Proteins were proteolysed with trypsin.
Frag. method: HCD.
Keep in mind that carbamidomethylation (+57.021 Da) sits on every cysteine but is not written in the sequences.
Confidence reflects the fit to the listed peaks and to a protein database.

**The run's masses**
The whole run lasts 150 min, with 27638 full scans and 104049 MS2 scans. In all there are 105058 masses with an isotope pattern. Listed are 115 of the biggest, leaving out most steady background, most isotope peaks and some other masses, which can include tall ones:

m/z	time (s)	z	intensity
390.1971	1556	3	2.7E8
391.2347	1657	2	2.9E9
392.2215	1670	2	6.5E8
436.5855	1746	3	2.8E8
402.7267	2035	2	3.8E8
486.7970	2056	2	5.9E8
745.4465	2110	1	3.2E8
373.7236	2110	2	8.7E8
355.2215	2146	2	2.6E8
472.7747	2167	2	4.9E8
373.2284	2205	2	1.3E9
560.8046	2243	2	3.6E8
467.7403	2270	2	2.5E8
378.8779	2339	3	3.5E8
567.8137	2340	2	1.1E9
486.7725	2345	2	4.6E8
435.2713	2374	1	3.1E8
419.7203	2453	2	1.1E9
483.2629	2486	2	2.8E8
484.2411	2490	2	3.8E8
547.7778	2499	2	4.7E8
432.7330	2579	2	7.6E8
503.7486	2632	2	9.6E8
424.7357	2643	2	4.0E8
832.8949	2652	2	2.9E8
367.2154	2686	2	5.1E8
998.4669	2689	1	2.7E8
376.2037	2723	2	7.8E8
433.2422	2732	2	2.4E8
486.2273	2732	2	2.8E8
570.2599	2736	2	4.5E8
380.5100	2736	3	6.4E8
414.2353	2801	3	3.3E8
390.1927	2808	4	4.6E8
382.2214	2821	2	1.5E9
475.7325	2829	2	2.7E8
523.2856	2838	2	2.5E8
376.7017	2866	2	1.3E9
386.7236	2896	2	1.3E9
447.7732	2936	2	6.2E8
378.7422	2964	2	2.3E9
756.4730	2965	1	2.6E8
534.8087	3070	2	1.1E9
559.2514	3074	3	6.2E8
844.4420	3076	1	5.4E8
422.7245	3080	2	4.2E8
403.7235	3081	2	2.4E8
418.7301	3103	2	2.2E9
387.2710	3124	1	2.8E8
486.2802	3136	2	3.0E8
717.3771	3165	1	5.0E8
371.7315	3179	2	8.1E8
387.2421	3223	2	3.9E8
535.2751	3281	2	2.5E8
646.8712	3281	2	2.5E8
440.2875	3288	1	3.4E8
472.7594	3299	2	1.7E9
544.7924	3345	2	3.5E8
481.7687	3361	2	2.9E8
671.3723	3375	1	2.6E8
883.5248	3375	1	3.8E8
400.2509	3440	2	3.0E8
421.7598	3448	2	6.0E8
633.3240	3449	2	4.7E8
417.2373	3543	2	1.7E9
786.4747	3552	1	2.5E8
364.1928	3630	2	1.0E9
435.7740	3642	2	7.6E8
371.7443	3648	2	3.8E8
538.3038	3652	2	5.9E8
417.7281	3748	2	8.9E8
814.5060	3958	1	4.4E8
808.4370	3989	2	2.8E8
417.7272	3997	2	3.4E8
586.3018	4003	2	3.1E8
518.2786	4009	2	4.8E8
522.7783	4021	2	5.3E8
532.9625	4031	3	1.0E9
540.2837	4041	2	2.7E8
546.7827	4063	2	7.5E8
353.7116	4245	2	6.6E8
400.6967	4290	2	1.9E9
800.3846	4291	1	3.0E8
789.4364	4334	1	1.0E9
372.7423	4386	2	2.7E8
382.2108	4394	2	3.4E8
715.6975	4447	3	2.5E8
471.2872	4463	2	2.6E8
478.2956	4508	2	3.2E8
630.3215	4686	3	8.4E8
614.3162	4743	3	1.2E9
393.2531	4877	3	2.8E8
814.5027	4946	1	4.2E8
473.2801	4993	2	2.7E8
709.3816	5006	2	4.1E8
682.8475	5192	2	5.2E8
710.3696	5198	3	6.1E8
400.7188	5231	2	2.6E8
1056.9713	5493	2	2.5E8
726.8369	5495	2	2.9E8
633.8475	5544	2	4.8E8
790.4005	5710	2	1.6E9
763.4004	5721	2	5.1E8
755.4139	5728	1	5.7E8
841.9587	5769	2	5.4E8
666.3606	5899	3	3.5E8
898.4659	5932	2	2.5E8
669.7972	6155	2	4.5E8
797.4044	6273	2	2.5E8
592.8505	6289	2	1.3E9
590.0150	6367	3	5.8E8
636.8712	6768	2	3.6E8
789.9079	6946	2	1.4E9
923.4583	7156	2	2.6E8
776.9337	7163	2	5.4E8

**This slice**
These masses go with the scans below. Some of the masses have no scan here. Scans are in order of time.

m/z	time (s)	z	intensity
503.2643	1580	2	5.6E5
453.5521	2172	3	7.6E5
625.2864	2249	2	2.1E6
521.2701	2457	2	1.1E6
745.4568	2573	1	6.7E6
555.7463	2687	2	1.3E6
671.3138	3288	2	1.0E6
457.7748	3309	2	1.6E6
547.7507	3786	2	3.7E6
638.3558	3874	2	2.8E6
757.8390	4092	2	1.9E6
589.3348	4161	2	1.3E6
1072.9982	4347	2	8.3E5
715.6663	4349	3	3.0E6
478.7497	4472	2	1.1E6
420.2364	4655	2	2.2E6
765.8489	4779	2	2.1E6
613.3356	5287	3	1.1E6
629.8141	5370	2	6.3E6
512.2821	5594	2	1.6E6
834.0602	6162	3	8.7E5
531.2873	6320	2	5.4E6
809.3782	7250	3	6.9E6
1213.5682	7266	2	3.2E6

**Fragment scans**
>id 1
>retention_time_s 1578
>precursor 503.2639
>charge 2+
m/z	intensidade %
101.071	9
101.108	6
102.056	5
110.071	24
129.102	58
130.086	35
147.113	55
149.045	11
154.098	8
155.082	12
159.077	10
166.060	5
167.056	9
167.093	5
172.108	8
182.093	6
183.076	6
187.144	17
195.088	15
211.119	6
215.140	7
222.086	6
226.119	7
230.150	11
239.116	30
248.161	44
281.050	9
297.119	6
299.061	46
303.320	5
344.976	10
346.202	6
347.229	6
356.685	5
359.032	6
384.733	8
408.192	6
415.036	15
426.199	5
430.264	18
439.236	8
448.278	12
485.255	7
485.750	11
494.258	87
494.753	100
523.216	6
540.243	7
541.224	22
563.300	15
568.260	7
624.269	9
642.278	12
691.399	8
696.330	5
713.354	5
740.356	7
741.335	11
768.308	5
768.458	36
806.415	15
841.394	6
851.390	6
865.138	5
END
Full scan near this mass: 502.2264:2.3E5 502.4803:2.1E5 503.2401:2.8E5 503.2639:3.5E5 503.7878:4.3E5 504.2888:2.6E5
Ion assignments: 101.071 a1, 101.108 immonium K, 129.102 y1-H2O, 130.086 y1-NH3, 147.113 y1, 172.108 a2, 182.093 b2-H2O, 183.076 b2-NH3, 230.150 y2-H2O, 248.161 y2, 297.119 b3-H2O, 346.202 y6++, 347.229 y3, 426.199 b4-NH3, 430.264 y4-H2O, 439.236 y8++, 448.278 y4, 494.258 parent-H2O++, 494.753 parent-NH3++, 540.243 b5-H2O, 541.224 b5-NH3, 563.300 y5, 642.278 b6-NH3, 691.399 y6, 740.356 b7-H2O, 741.335 b7-NH3, 806.415 y7, 841.394 b8-H2O
Leading candidate: QADKDTVTK - 99%

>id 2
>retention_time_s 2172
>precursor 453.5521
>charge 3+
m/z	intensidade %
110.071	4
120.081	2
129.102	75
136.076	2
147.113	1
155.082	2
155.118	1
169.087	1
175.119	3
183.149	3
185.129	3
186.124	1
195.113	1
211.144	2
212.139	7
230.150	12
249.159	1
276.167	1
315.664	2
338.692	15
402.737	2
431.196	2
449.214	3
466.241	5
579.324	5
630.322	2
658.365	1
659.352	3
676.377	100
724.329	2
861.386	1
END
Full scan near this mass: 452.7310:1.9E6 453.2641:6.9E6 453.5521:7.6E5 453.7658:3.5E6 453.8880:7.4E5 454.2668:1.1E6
Ion assignments: 110.071 immonium H, 120.081 immonium F, 175.119 y1, 431.196 y7++, 724.329 y6, 861.386 y7
Leading candidate: QAGAAVHSEGFER - 90%

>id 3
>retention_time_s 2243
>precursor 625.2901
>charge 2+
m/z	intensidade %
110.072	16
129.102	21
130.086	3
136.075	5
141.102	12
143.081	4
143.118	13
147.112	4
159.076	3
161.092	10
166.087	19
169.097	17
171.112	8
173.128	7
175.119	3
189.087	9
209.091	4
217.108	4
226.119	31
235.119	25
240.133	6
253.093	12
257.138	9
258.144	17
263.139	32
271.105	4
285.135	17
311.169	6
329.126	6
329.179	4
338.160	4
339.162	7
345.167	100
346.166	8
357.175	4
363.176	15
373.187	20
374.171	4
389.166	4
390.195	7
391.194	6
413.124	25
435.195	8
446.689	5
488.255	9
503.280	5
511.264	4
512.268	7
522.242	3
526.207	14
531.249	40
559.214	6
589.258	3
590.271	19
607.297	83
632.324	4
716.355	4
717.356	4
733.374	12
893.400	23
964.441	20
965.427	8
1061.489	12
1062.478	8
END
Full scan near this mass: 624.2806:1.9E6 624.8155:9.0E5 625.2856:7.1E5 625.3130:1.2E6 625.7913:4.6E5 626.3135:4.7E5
Ion assignments: 129.102 y1-H2O, 130.086 y1-NH3, 147.112 y1, 161.092 a2, 189.087 b2, 258.144 a3, 329.126 internal PAC, 329.179 a4, 339.162 b4-H2O, 357.175 b4, 390.195 y3, 503.280 y4, 522.242 y9-H2O++, 531.249 y9++, 559.214 internal PACTE, 632.324 y5, 733.374 y6, 893.400 y7, 964.441 y8, 1061.489 y9
Leading candidate: TSPACTEINEK - 99%

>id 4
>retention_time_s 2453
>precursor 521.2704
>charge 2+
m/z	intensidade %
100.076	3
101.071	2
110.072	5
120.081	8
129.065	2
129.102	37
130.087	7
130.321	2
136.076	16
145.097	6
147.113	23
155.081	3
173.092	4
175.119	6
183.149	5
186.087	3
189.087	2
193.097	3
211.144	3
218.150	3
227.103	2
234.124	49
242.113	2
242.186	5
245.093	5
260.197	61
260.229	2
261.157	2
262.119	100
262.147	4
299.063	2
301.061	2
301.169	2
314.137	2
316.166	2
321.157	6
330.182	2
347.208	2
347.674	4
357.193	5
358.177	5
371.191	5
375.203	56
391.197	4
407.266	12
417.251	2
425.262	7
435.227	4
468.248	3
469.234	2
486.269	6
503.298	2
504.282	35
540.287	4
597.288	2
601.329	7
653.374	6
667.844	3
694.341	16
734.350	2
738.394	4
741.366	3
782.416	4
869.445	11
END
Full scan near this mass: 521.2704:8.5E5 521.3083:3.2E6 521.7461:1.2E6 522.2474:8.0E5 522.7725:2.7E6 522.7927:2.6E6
Ion assignments: 110.072 immonium H, 145.097 a2, 155.081 b2-H2O, 173.092 b2, 175.119 y1, 242.113 b3-H2O, 425.262 y3, 435.227 y7++, 540.287 y4, 653.374 y5, 782.416 y6, 869.445 y7
Leading candidate: ATSELDHLR - 90%

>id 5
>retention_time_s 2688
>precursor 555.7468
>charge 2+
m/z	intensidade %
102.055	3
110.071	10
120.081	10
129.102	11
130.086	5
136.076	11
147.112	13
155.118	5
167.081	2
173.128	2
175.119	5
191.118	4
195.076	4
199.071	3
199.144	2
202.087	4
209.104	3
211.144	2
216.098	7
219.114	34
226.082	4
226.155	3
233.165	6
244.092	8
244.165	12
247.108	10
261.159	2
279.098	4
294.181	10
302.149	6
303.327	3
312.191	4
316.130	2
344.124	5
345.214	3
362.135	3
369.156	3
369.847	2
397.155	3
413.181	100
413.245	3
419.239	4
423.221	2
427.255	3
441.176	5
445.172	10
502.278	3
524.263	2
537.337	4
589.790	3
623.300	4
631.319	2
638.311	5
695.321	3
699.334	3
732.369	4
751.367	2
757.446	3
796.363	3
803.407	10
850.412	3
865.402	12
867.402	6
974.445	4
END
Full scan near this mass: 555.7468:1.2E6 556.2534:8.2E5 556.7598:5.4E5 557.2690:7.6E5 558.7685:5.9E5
Ion assignments: 102.055 immonium E, 120.081 immonium F, 175.119 y1, 216.098 a2, 226.082 b2-H2O, 244.092 b2, 419.239 y3, 502.278 y4-CH4SO, 631.319 y5-CH4SO, 695.321 y5, 732.369 y6-CH4SO, 796.363 y6, 803.407 y7-CH4SO, 867.402 y7
Leading candidate: NEATEM[Oxidation]PFR - 75%

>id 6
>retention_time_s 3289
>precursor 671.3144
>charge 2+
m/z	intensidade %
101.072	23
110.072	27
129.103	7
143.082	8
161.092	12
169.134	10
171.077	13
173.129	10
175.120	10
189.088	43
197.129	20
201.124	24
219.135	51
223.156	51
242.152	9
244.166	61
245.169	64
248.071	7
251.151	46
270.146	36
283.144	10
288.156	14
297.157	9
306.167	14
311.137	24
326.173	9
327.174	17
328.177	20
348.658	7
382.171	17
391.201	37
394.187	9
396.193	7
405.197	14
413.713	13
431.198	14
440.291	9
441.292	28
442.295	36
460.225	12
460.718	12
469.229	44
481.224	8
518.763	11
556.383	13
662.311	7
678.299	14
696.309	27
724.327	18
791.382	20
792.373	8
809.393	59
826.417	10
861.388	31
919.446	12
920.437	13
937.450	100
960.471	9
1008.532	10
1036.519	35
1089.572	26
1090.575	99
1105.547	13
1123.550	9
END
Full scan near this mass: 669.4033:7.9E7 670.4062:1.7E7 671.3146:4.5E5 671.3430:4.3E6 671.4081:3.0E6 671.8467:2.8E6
Against scan 2, the neutral mass is about 17.02 Da lighter. Shared peaks include that scan's y1, y6, y7 and y7++.
Ion assignments: 101.072 immonium Q, 110.072 immonium H, 175.120 y1, 311.137 b4, 382.171 b5, 431.198 y7++, 662.311 parent-H2O++, 724.327 y6, 861.388 y7
Leading candidate: [Gln->pyro-Glu]-QAGAAVHSEGFER - 90%

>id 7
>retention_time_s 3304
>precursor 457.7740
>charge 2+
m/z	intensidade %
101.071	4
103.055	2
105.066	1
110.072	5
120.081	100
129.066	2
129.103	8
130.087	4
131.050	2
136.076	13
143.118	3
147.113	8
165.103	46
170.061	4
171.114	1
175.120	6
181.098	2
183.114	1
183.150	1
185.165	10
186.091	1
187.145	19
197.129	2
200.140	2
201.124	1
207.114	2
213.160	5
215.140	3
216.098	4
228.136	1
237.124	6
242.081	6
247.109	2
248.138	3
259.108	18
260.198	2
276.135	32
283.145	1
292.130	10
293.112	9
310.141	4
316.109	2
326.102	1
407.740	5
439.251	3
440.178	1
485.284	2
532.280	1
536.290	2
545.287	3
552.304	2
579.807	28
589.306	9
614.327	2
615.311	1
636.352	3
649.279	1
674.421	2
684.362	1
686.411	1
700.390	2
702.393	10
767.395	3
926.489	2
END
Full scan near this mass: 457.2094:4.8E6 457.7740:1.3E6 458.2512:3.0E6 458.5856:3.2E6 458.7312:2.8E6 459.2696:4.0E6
Ion assignments: 175.120 y1, 185.165 a2, 213.160 b2, 532.280 y5, 589.306 y6, 702.393 y7
Leading candidate: LVIGGVSNR - 90%

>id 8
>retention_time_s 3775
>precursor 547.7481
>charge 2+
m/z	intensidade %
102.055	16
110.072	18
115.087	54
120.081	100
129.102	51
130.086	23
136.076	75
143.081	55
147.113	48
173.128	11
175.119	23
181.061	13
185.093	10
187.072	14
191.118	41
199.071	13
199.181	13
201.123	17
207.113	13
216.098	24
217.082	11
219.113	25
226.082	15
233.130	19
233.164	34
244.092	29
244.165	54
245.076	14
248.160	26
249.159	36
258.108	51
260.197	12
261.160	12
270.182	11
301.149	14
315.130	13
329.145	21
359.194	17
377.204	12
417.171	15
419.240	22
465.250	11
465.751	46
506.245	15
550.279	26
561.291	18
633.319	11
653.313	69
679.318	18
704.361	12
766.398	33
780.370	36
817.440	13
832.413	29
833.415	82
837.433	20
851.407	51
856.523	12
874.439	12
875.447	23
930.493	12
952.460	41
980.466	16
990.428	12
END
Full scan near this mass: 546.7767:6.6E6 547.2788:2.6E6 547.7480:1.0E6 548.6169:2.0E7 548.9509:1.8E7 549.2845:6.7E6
Ion assignments: 102.055 immonium E, 120.081 immonium F, 175.119 y1, 216.098 a2, 226.082 b2-H2O, 244.092 b2, 315.130 b3, 419.240 y3, 550.279 y4, 679.318 y5, 780.370 y6, 851.407 y7
Leading candidate: NEATEMPFR - 99%

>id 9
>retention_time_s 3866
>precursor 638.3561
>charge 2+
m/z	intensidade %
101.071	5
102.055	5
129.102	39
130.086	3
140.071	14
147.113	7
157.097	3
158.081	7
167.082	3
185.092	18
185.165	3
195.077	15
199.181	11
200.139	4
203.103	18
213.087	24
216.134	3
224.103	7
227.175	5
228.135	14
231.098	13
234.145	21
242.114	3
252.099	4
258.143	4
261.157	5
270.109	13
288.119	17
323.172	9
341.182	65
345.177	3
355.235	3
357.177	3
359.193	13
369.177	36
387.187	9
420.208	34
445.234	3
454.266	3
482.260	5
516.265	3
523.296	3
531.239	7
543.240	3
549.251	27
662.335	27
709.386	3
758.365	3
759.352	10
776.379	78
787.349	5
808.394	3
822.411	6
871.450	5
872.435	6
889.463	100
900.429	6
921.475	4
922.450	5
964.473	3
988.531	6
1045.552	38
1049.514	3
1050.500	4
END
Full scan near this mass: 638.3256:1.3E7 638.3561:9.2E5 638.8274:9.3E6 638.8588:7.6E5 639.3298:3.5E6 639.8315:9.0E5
Ion assignments: 101.071 immonium Q, 129.102 y1-H2O, 130.086 y1-NH3, 147.113 y1, 199.181 a2, 227.175 b2, 261.157 y2, 355.235 b3, 822.411 y7, 921.475 y8
Leading candidate: LLQVYNQVGNK - 50%

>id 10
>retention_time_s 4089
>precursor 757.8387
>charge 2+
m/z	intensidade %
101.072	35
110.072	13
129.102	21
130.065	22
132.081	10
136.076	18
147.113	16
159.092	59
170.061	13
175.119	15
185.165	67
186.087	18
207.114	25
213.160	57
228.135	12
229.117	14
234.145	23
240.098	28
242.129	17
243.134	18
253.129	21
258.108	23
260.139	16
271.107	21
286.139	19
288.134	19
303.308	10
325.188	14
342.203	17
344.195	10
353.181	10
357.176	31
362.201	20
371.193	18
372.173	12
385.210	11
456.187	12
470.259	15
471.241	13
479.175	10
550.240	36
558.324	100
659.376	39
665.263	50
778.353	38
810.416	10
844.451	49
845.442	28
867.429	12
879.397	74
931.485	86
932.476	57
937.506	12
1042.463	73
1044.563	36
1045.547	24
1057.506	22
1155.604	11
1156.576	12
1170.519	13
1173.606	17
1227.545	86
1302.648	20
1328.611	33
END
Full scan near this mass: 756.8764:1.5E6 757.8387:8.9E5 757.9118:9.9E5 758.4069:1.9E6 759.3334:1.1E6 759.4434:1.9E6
Ion assignments: 101.072 immonium Q, 136.076 immonium Y, 159.092 immonium W, 175.119 y1, 260.139 a2, 288.134 b2, 456.187 b4-NH3, 550.240 y4, 665.263 y5, 778.353 y6, 879.397 y7, 1042.463 y8, 1170.519 y9, 1227.545 y10
Leading candidate: WTGQYTLDCNTR - 99%

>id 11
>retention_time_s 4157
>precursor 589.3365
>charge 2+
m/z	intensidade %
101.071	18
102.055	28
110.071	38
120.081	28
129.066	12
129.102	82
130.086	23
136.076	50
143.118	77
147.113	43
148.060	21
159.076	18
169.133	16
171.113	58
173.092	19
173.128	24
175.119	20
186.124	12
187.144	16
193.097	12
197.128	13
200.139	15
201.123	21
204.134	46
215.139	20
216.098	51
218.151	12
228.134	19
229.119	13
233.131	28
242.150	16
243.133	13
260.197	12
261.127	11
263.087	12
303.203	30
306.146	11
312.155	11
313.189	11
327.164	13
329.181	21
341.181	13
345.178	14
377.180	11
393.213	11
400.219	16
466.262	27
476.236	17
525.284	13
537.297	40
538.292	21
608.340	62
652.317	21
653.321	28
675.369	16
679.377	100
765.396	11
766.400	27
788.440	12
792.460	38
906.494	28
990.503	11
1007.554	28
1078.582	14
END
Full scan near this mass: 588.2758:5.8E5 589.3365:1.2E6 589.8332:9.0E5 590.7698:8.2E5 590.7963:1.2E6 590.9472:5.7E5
Ion assignments: 129.102 y1-H2O, 130.086 y1-NH3, 136.076 immonium Y, 143.118 a2, 147.113 y1, 171.113 b2, 173.092 internal AT, 186.124 y2-H2O, 200.139 internal NL-CO, 204.134 y2, 216.098 internal TN, 228.134 internal NL, 303.203 y3, 306.146 internal AAY, 329.181 internal TNL, 377.180 internal AAAY, 400.219 internal ATNL, 466.262 y4, 537.297 y5, 608.340 y6, 679.377 y7, 792.460 y8, 906.494 y9, 1007.554 y10, 1078.582 y11
Leading candidate: VATNLAAAYVGK - 99%

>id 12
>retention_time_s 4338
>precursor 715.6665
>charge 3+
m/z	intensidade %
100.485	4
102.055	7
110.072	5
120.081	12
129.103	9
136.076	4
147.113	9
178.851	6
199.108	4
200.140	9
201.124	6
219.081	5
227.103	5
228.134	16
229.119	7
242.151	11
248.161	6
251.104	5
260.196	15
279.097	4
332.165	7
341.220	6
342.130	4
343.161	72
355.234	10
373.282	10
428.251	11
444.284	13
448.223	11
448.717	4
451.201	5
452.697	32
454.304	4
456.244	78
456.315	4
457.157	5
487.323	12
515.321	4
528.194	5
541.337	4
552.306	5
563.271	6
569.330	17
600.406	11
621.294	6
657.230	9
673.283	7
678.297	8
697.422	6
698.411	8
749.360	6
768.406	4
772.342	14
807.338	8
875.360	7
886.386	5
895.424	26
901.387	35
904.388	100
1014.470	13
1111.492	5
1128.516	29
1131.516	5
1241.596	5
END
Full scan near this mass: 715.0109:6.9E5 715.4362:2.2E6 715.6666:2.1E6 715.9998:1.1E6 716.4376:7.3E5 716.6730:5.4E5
Ion assignments: 102.055 immonium E, 129.103 y1-H2O, 147.113 y1, 227.103 b2-NH3, 248.161 y2, 341.220 internal INI, 342.130 b3-NH3, 343.161 internal ENV, 451.201 b8++, 452.697 y8++, 456.244 internal NVEI, 457.157 internal PEDD, 528.194 internal PEDDA, 563.271 y5, 621.294 b11++, 673.283 b6, 678.297 y6, 772.342 b7, 807.338 y7, 886.386 y8-H2O, 901.387 b8, 904.388 y8, 1014.470 b9, 1111.492 b10-NH3, 1128.516 b10, 1131.516 y10, 1241.596 b11
Leading candidate: KDDAENVEINIPEDDAETK - 99%

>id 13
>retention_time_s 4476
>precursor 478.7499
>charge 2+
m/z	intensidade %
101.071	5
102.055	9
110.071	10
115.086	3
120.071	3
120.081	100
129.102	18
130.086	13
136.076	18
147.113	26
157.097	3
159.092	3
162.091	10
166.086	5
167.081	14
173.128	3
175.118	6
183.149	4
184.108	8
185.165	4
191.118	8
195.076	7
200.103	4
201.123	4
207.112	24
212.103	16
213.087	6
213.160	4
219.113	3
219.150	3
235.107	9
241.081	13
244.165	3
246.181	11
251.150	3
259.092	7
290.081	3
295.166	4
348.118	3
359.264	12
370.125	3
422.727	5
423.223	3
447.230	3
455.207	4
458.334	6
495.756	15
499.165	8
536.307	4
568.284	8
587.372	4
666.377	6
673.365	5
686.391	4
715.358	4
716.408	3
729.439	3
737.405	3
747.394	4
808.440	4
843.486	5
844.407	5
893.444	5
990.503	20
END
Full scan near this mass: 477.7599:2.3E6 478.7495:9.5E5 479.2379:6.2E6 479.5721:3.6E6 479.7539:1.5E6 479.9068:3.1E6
Ion assignments: 101.071 immonium Q, 102.055 immonium E, 129.102 y1-H2O, 130.086 y1-NH3, 147.113 y1, 213.087 a2, 241.081 b2, 246.181 y2, 359.264 y3, 370.125 b3, 458.334 y4, 499.165 b4, 587.372 y5, 716.408 y6
Leading candidate: [Gln->pyro-Glu]-QEEEVLVK - 99%
Probably co-isolated: FSPNPGYHLFEK [z=3] - 235.107 b2, 423.223 y3, 536.307 y4, 673.365 y5, 893.444 y7, 990.503 y8

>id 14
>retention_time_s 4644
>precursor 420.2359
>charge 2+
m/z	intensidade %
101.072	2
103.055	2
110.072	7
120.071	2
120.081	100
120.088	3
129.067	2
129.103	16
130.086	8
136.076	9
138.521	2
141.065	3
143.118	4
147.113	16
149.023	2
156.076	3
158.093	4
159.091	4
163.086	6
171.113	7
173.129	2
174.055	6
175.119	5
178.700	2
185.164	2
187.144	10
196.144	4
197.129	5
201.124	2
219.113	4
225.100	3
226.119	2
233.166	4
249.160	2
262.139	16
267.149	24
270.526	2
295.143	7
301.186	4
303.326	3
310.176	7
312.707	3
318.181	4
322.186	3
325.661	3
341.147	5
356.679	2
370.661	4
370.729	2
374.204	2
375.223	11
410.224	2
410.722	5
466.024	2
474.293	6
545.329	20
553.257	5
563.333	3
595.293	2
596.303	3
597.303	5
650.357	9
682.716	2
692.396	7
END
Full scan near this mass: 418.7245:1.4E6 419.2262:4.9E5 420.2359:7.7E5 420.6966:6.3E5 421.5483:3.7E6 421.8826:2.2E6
Ion assignments: 120.081 immonium F, 129.103 y1-H2O, 130.086 y1-NH3, 143.118 internal AV-CO, 147.113 y1, 171.113 internal AV, 219.113 internal FA, 262.139 y2, 267.149 a2, 295.143 b2, 318.181 internal FAV, 375.223 y3, 474.293 y4, 545.329 y5, 692.396 y6
Leading candidate: FFAVIDK - 99%

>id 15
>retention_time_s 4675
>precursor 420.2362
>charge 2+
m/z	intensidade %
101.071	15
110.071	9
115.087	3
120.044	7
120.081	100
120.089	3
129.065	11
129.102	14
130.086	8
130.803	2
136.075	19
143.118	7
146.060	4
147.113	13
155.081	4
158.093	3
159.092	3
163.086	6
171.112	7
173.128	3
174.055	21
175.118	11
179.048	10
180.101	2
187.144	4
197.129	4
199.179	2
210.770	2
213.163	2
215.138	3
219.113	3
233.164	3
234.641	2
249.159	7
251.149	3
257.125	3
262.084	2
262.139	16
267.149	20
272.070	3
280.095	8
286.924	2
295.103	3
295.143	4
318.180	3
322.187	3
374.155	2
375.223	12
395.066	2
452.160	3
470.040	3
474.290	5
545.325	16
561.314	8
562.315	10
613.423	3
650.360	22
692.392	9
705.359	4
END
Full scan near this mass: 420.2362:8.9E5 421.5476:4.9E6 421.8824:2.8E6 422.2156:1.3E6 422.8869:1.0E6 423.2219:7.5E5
The same precursor as scan 14. Recurring here: that scan's b2, y1, y2, y3, y4, y5 and y6.
Ion assignments: 120.081 immonium F, 129.102 y1-H2O, 130.086 y1-NH3, 143.118 internal AV-CO, 147.113 y1, 171.112 internal AV, 219.113 internal FA, 262.139 y2, 267.149 a2, 295.143 b2, 318.180 internal FAV, 375.223 y3, 474.290 y4, 545.325 y5, 692.392 y6
Leading candidate: FFAVIDK - 99%

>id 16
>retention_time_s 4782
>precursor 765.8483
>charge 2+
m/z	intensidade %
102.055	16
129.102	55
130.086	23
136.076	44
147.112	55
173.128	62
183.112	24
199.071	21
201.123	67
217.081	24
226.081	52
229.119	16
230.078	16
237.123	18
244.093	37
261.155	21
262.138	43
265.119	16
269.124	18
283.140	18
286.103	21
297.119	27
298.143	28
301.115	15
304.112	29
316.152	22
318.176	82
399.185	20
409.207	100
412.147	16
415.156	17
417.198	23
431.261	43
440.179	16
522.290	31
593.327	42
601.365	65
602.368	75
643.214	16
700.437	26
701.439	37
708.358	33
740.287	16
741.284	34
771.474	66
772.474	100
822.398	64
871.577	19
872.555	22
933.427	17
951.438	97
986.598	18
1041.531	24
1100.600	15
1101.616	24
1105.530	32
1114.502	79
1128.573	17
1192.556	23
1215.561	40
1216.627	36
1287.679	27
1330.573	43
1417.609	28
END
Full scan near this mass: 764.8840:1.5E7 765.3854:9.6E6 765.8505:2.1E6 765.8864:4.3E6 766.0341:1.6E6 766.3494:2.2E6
Ion assignments: 102.055 immonium E, 129.102 y1-H2O, 130.086 y1-NH3, 136.076 immonium Y, 147.112 y1, 173.128 a2, 183.112 b2-H2O, 199.071 internal DT-H2O, 201.123 b2, 217.081 internal DT, 226.081 internal EN-H2O, 230.078 internal ND, 237.123 internal TY-CO, 244.093 internal EN, 262.138 y2, 265.119 internal TY, 286.103 internal SDT-H2O, 298.143 b3-H2O, 301.115 internal NDA, 304.112 internal SDT, 316.152 b3, 399.185 b4-H2O, 409.207 y3, 417.198 b4, 522.290 y4, 593.327 y5, 708.358 y6, 822.398 y7, 933.427 y8-H2O, 951.438 y8, 1114.502 y9, 1215.561 y10, 1330.573 y11, 1417.609 y12
Leading candidate: LSDTYENDAIFDK - 99%

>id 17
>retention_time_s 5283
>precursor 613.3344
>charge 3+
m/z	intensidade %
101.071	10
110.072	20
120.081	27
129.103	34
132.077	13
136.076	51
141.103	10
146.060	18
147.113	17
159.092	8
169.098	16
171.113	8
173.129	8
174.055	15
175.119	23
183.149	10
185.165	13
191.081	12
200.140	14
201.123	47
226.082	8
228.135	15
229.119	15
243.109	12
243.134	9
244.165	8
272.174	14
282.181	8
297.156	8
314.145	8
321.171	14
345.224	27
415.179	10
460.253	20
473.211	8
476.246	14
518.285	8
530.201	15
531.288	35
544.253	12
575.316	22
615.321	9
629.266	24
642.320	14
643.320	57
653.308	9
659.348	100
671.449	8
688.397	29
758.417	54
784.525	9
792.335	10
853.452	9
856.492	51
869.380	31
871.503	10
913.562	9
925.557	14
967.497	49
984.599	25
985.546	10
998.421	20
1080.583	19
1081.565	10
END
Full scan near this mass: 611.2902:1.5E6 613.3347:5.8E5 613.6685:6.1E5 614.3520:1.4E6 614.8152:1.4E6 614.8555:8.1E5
Ion assignments: 101.071 immonium Q, 110.072 immonium H, 136.076 immonium Y, 171.113 internal AV, 175.119 y1, 200.140 internal LN-CO, 228.135 internal LN, 321.171 y6-H2O++, 345.224 y3, 460.253 y4, 531.288 y5, 544.253 b5, 615.321 a6, 642.320 y6-NH3, 643.320 b6, 659.348 y6, 758.417 y7, 853.452 b8, 871.503 y8, 967.497 b9, 985.546 y9, 1080.583 b10
Leading candidate: GSVYHVPLNIVQADAVR - 99%

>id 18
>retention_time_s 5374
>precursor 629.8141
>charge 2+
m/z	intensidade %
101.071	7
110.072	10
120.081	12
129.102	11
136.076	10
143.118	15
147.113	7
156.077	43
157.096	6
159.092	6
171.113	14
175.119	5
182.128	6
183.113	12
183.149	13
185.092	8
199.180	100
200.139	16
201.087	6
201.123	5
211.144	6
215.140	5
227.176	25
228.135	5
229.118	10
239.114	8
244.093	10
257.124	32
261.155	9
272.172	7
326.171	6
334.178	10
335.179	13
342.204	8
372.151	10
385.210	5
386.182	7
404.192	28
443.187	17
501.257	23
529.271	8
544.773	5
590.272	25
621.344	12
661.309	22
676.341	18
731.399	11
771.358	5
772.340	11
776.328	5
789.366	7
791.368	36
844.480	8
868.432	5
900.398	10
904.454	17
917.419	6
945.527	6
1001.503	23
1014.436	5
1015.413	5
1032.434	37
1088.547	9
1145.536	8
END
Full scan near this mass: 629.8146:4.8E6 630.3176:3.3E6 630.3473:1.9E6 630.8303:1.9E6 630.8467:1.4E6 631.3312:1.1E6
Ion assignments: 101.071 immonium Q, 110.072 immonium H, 120.081 immonium F, 156.077 y1, 159.092 immonium W, 199.180 a2, 201.123 internal ID-CO, 227.176 b2, 229.118 internal ID, 239.114 y2-H2O, 244.093 internal DQ, 257.124 y2, 342.204 b3, 372.151 internal DQQ, 386.182 y3-H2O, 404.192 y3, 443.187 internal DQQA, 590.272 y4, 661.309 y5, 771.358 y6-H2O, 772.340 y6-NH3, 789.366 y6, 900.398 y7-NH3, 917.419 y7, 1014.436 y8-H2O, 1145.536 y9
Leading candidate: IIDQQAWFTH - 99%

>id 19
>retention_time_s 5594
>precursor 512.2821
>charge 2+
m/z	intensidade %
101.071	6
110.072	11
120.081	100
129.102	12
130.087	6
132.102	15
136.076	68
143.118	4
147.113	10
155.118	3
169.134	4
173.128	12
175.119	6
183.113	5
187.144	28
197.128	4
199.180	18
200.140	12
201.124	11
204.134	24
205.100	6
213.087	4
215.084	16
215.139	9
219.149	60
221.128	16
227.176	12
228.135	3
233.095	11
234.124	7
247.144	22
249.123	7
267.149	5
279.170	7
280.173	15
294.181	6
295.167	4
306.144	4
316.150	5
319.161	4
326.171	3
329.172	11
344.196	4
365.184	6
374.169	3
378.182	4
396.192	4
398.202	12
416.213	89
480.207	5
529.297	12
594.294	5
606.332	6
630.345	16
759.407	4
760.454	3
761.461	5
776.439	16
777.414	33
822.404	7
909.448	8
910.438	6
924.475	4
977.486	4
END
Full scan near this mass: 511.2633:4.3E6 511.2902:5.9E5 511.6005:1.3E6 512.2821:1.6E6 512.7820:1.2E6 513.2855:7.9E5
Ion assignments: 120.081 immonium F, 129.102 y1-H2O, 130.087 y1-NH3, 147.113 y1, 187.144 internal TI-CO, 197.128 internal TI-H2O, 204.134 y2, 213.087 internal PD, 215.139 internal TI, 219.149 a2, 221.128 internal FT-CO, 247.144 b2, 249.123 internal FT, 319.161 y3, 326.171 internal IPD, 378.182 internal FFT-H2O, 396.192 internal FFT, 398.202 y4-H2O, 416.213 y4, 529.297 y5, 630.345 y6, 759.407 y7-H2O, 777.414 y7, 924.475 y8
Leading candidate: VFFTIPDGK - 99%

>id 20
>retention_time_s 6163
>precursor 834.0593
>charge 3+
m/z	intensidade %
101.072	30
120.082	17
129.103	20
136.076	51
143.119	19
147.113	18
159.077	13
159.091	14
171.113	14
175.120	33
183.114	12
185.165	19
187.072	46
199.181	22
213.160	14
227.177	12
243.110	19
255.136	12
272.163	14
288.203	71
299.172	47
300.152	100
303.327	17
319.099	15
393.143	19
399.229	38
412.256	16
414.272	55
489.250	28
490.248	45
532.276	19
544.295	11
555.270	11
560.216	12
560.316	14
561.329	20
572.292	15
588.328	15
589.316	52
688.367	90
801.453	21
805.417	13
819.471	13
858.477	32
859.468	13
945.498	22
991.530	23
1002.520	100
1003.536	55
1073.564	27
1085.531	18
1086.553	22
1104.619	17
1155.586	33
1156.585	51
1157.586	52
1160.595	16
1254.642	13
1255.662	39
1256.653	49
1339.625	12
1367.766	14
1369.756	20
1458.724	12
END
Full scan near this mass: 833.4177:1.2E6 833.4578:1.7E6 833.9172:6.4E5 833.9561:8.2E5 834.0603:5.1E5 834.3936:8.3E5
Ion assignments: 136.076 immonium Y, 159.077 a2, 175.120 y1, 187.072 b2, 272.163 a3, 288.203 y2, 300.152 b3, 393.143 internal YND, 399.229 b4, 532.276 y4, 572.292 y12-NH3++, 688.367 y6, 801.453 y7, 858.477 y8, 945.498 y9, 1002.520 y10, 1073.564 y11, 1160.595 y12
Leading candidate: DALVYNDYAGSGNSAGSGLGVEDIR - 99%

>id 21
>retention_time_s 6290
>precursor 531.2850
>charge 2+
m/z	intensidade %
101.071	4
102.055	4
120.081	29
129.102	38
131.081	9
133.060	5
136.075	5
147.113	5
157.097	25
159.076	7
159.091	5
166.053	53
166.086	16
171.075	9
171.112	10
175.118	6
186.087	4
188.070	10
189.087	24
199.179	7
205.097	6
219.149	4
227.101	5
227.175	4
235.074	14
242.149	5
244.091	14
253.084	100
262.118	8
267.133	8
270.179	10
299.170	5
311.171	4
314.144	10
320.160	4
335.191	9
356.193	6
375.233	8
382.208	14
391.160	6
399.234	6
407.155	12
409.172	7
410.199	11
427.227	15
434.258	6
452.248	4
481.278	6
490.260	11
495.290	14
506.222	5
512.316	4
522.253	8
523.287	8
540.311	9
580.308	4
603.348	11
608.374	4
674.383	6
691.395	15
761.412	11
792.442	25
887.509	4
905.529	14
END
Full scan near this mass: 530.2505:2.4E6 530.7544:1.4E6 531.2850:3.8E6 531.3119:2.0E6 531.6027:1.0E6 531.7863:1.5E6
Ion assignments: 175.118 y1, 375.233 y3, 490.260 y4
Leading candidate: KLDTNDLSR - 45%

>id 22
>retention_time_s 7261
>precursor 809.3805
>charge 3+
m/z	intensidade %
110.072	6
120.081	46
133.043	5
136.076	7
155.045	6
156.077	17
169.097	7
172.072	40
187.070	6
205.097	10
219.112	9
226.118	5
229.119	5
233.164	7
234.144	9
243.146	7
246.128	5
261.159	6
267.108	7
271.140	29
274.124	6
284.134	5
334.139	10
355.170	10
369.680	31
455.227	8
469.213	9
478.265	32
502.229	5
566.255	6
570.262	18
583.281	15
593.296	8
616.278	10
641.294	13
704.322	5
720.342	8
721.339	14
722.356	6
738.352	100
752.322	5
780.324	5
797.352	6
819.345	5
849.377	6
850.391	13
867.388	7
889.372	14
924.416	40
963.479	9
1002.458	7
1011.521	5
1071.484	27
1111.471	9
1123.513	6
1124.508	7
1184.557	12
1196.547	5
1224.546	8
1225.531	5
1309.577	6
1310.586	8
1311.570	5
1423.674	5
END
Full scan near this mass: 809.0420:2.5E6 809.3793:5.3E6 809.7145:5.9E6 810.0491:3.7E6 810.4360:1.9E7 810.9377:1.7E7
Ion assignments: 110.072 immonium H, 120.081 immonium F, 136.076 immonium Y, 155.045 b2-NH3, 156.077 y1, 169.097 internal PA, 172.072 b2, 187.070 internal GE, 205.097 internal FG, 233.164 internal LF-CO, 243.146 a3, 261.159 internal LF, 267.108 y2-NH3, 271.140 b3, 284.134 y2, 334.139 internal FGE, 355.170 y3, 369.680 y7++, 455.227 internal PATNA, 469.213 y4, 502.229 b5-NH3, 570.262 y5, 583.281 internal PATNAQ, 616.278 b6-H2O, 641.294 y6, 720.342 y7-H2O, 738.352 y7, 780.324 b7-NH3, 797.352 b7, 849.377 y8-H2O, 867.388 y8, 924.416 y9, 1071.484 y10, 1111.471 b11-H2O, 1184.557 y11, 1224.546 b12-H2O, 1225.531 b12-NH3
Leading candidate: GNVFTDYSTGSILFGEPATNAQH - 99%

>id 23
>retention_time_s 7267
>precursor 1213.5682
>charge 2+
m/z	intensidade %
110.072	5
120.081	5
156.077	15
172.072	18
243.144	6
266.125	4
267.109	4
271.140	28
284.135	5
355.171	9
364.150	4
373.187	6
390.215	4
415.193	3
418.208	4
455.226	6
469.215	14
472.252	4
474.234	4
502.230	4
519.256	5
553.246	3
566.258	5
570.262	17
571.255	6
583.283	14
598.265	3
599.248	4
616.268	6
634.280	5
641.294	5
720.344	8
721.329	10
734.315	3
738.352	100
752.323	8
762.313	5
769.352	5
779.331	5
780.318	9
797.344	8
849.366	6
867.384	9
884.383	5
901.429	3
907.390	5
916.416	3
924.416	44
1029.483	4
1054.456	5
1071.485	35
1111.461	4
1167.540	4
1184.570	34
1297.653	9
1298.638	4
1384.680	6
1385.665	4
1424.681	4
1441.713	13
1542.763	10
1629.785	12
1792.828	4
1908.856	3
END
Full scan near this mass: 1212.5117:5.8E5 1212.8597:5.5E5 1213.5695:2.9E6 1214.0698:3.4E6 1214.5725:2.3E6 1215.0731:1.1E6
Same neutral mass as scan 22, at another charge and at about the same time. The peaks in common include scan 22's y3, y4, y5, y6, y7, y9, y10 and y11.
Ion assignments: 110.072 immonium H, 120.081 immonium F, 156.077 y1, 172.072 b2, 243.144 a3, 266.125 y2-H2O, 267.109 y2-NH3, 271.140 b3, 284.135 y2, 355.171 y3, 364.150 internal FTD, 390.215 a4, 415.193 internal TNAQ, 418.208 b4, 455.226 internal PATNA, 469.215 y4, 502.230 b5-NH3, 519.256 b5, 570.262 y5, 583.283 internal PATNAQ, 616.268 b6-H2O, 634.280 b6, 641.294 y6, 720.344 y7-H2O, 721.329 y7-NH3, 738.352 y7, 769.352 a7, 779.331 b7-H2O, 780.318 b7-NH3, 797.344 b7, 884.383 b8, 907.390 y9-NH3, 924.416 y9, 1054.456 y10-NH3, 1071.485 y10, 1111.461 b11-H2O, 1167.540 y11-NH3, 1184.570 y11, 1297.653 y12, 1384.680 y13, 1424.681 y14-NH3, 1441.713 y14, 1542.763 y15, 1629.785 y16
Leading candidate: GNVFTDYSTGSILFGEPATNAQH - 99%

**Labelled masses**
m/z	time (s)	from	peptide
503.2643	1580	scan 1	QADKDTVTK
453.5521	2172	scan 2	QAGAAVHSEGFER
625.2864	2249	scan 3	TSPACTEINEK
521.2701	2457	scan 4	ATSELDHLR
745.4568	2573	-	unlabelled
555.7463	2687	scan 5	NEATEM[Oxidation]PFR (uncertain)
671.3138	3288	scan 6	[Gln->pyro-Glu]-QAGAAVHSEGFER
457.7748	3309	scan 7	LVIGGVSNR
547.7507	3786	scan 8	NEATEMPFR
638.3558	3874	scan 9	LLQVYNQVGNK (uncertain)
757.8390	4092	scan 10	WTGQYTLDCNTR
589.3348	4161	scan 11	VATNLAAAYVGK
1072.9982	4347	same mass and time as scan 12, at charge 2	KDDAENVEINIPEDDAETK
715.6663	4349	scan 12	KDDAENVEINIPEDDAETK
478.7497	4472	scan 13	[Gln->pyro-Glu]-QEEEVLVK
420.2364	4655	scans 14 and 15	FFAVIDK
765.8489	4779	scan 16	LSDTYENDAIFDK
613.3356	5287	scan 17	GSVYHVPLNIVQADAVR
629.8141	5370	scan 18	IIDQQAWFTH
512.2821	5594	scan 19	VFFTIPDGK
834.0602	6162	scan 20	DALVYNDYAGSGNSAGSGLGVEDIR
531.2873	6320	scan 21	KLDTNDLSR (only a guess)
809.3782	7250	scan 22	GNVFTDYSTGSILFGEPATNAQH
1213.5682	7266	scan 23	GNVFTDYSTGSILFGEPATNAQH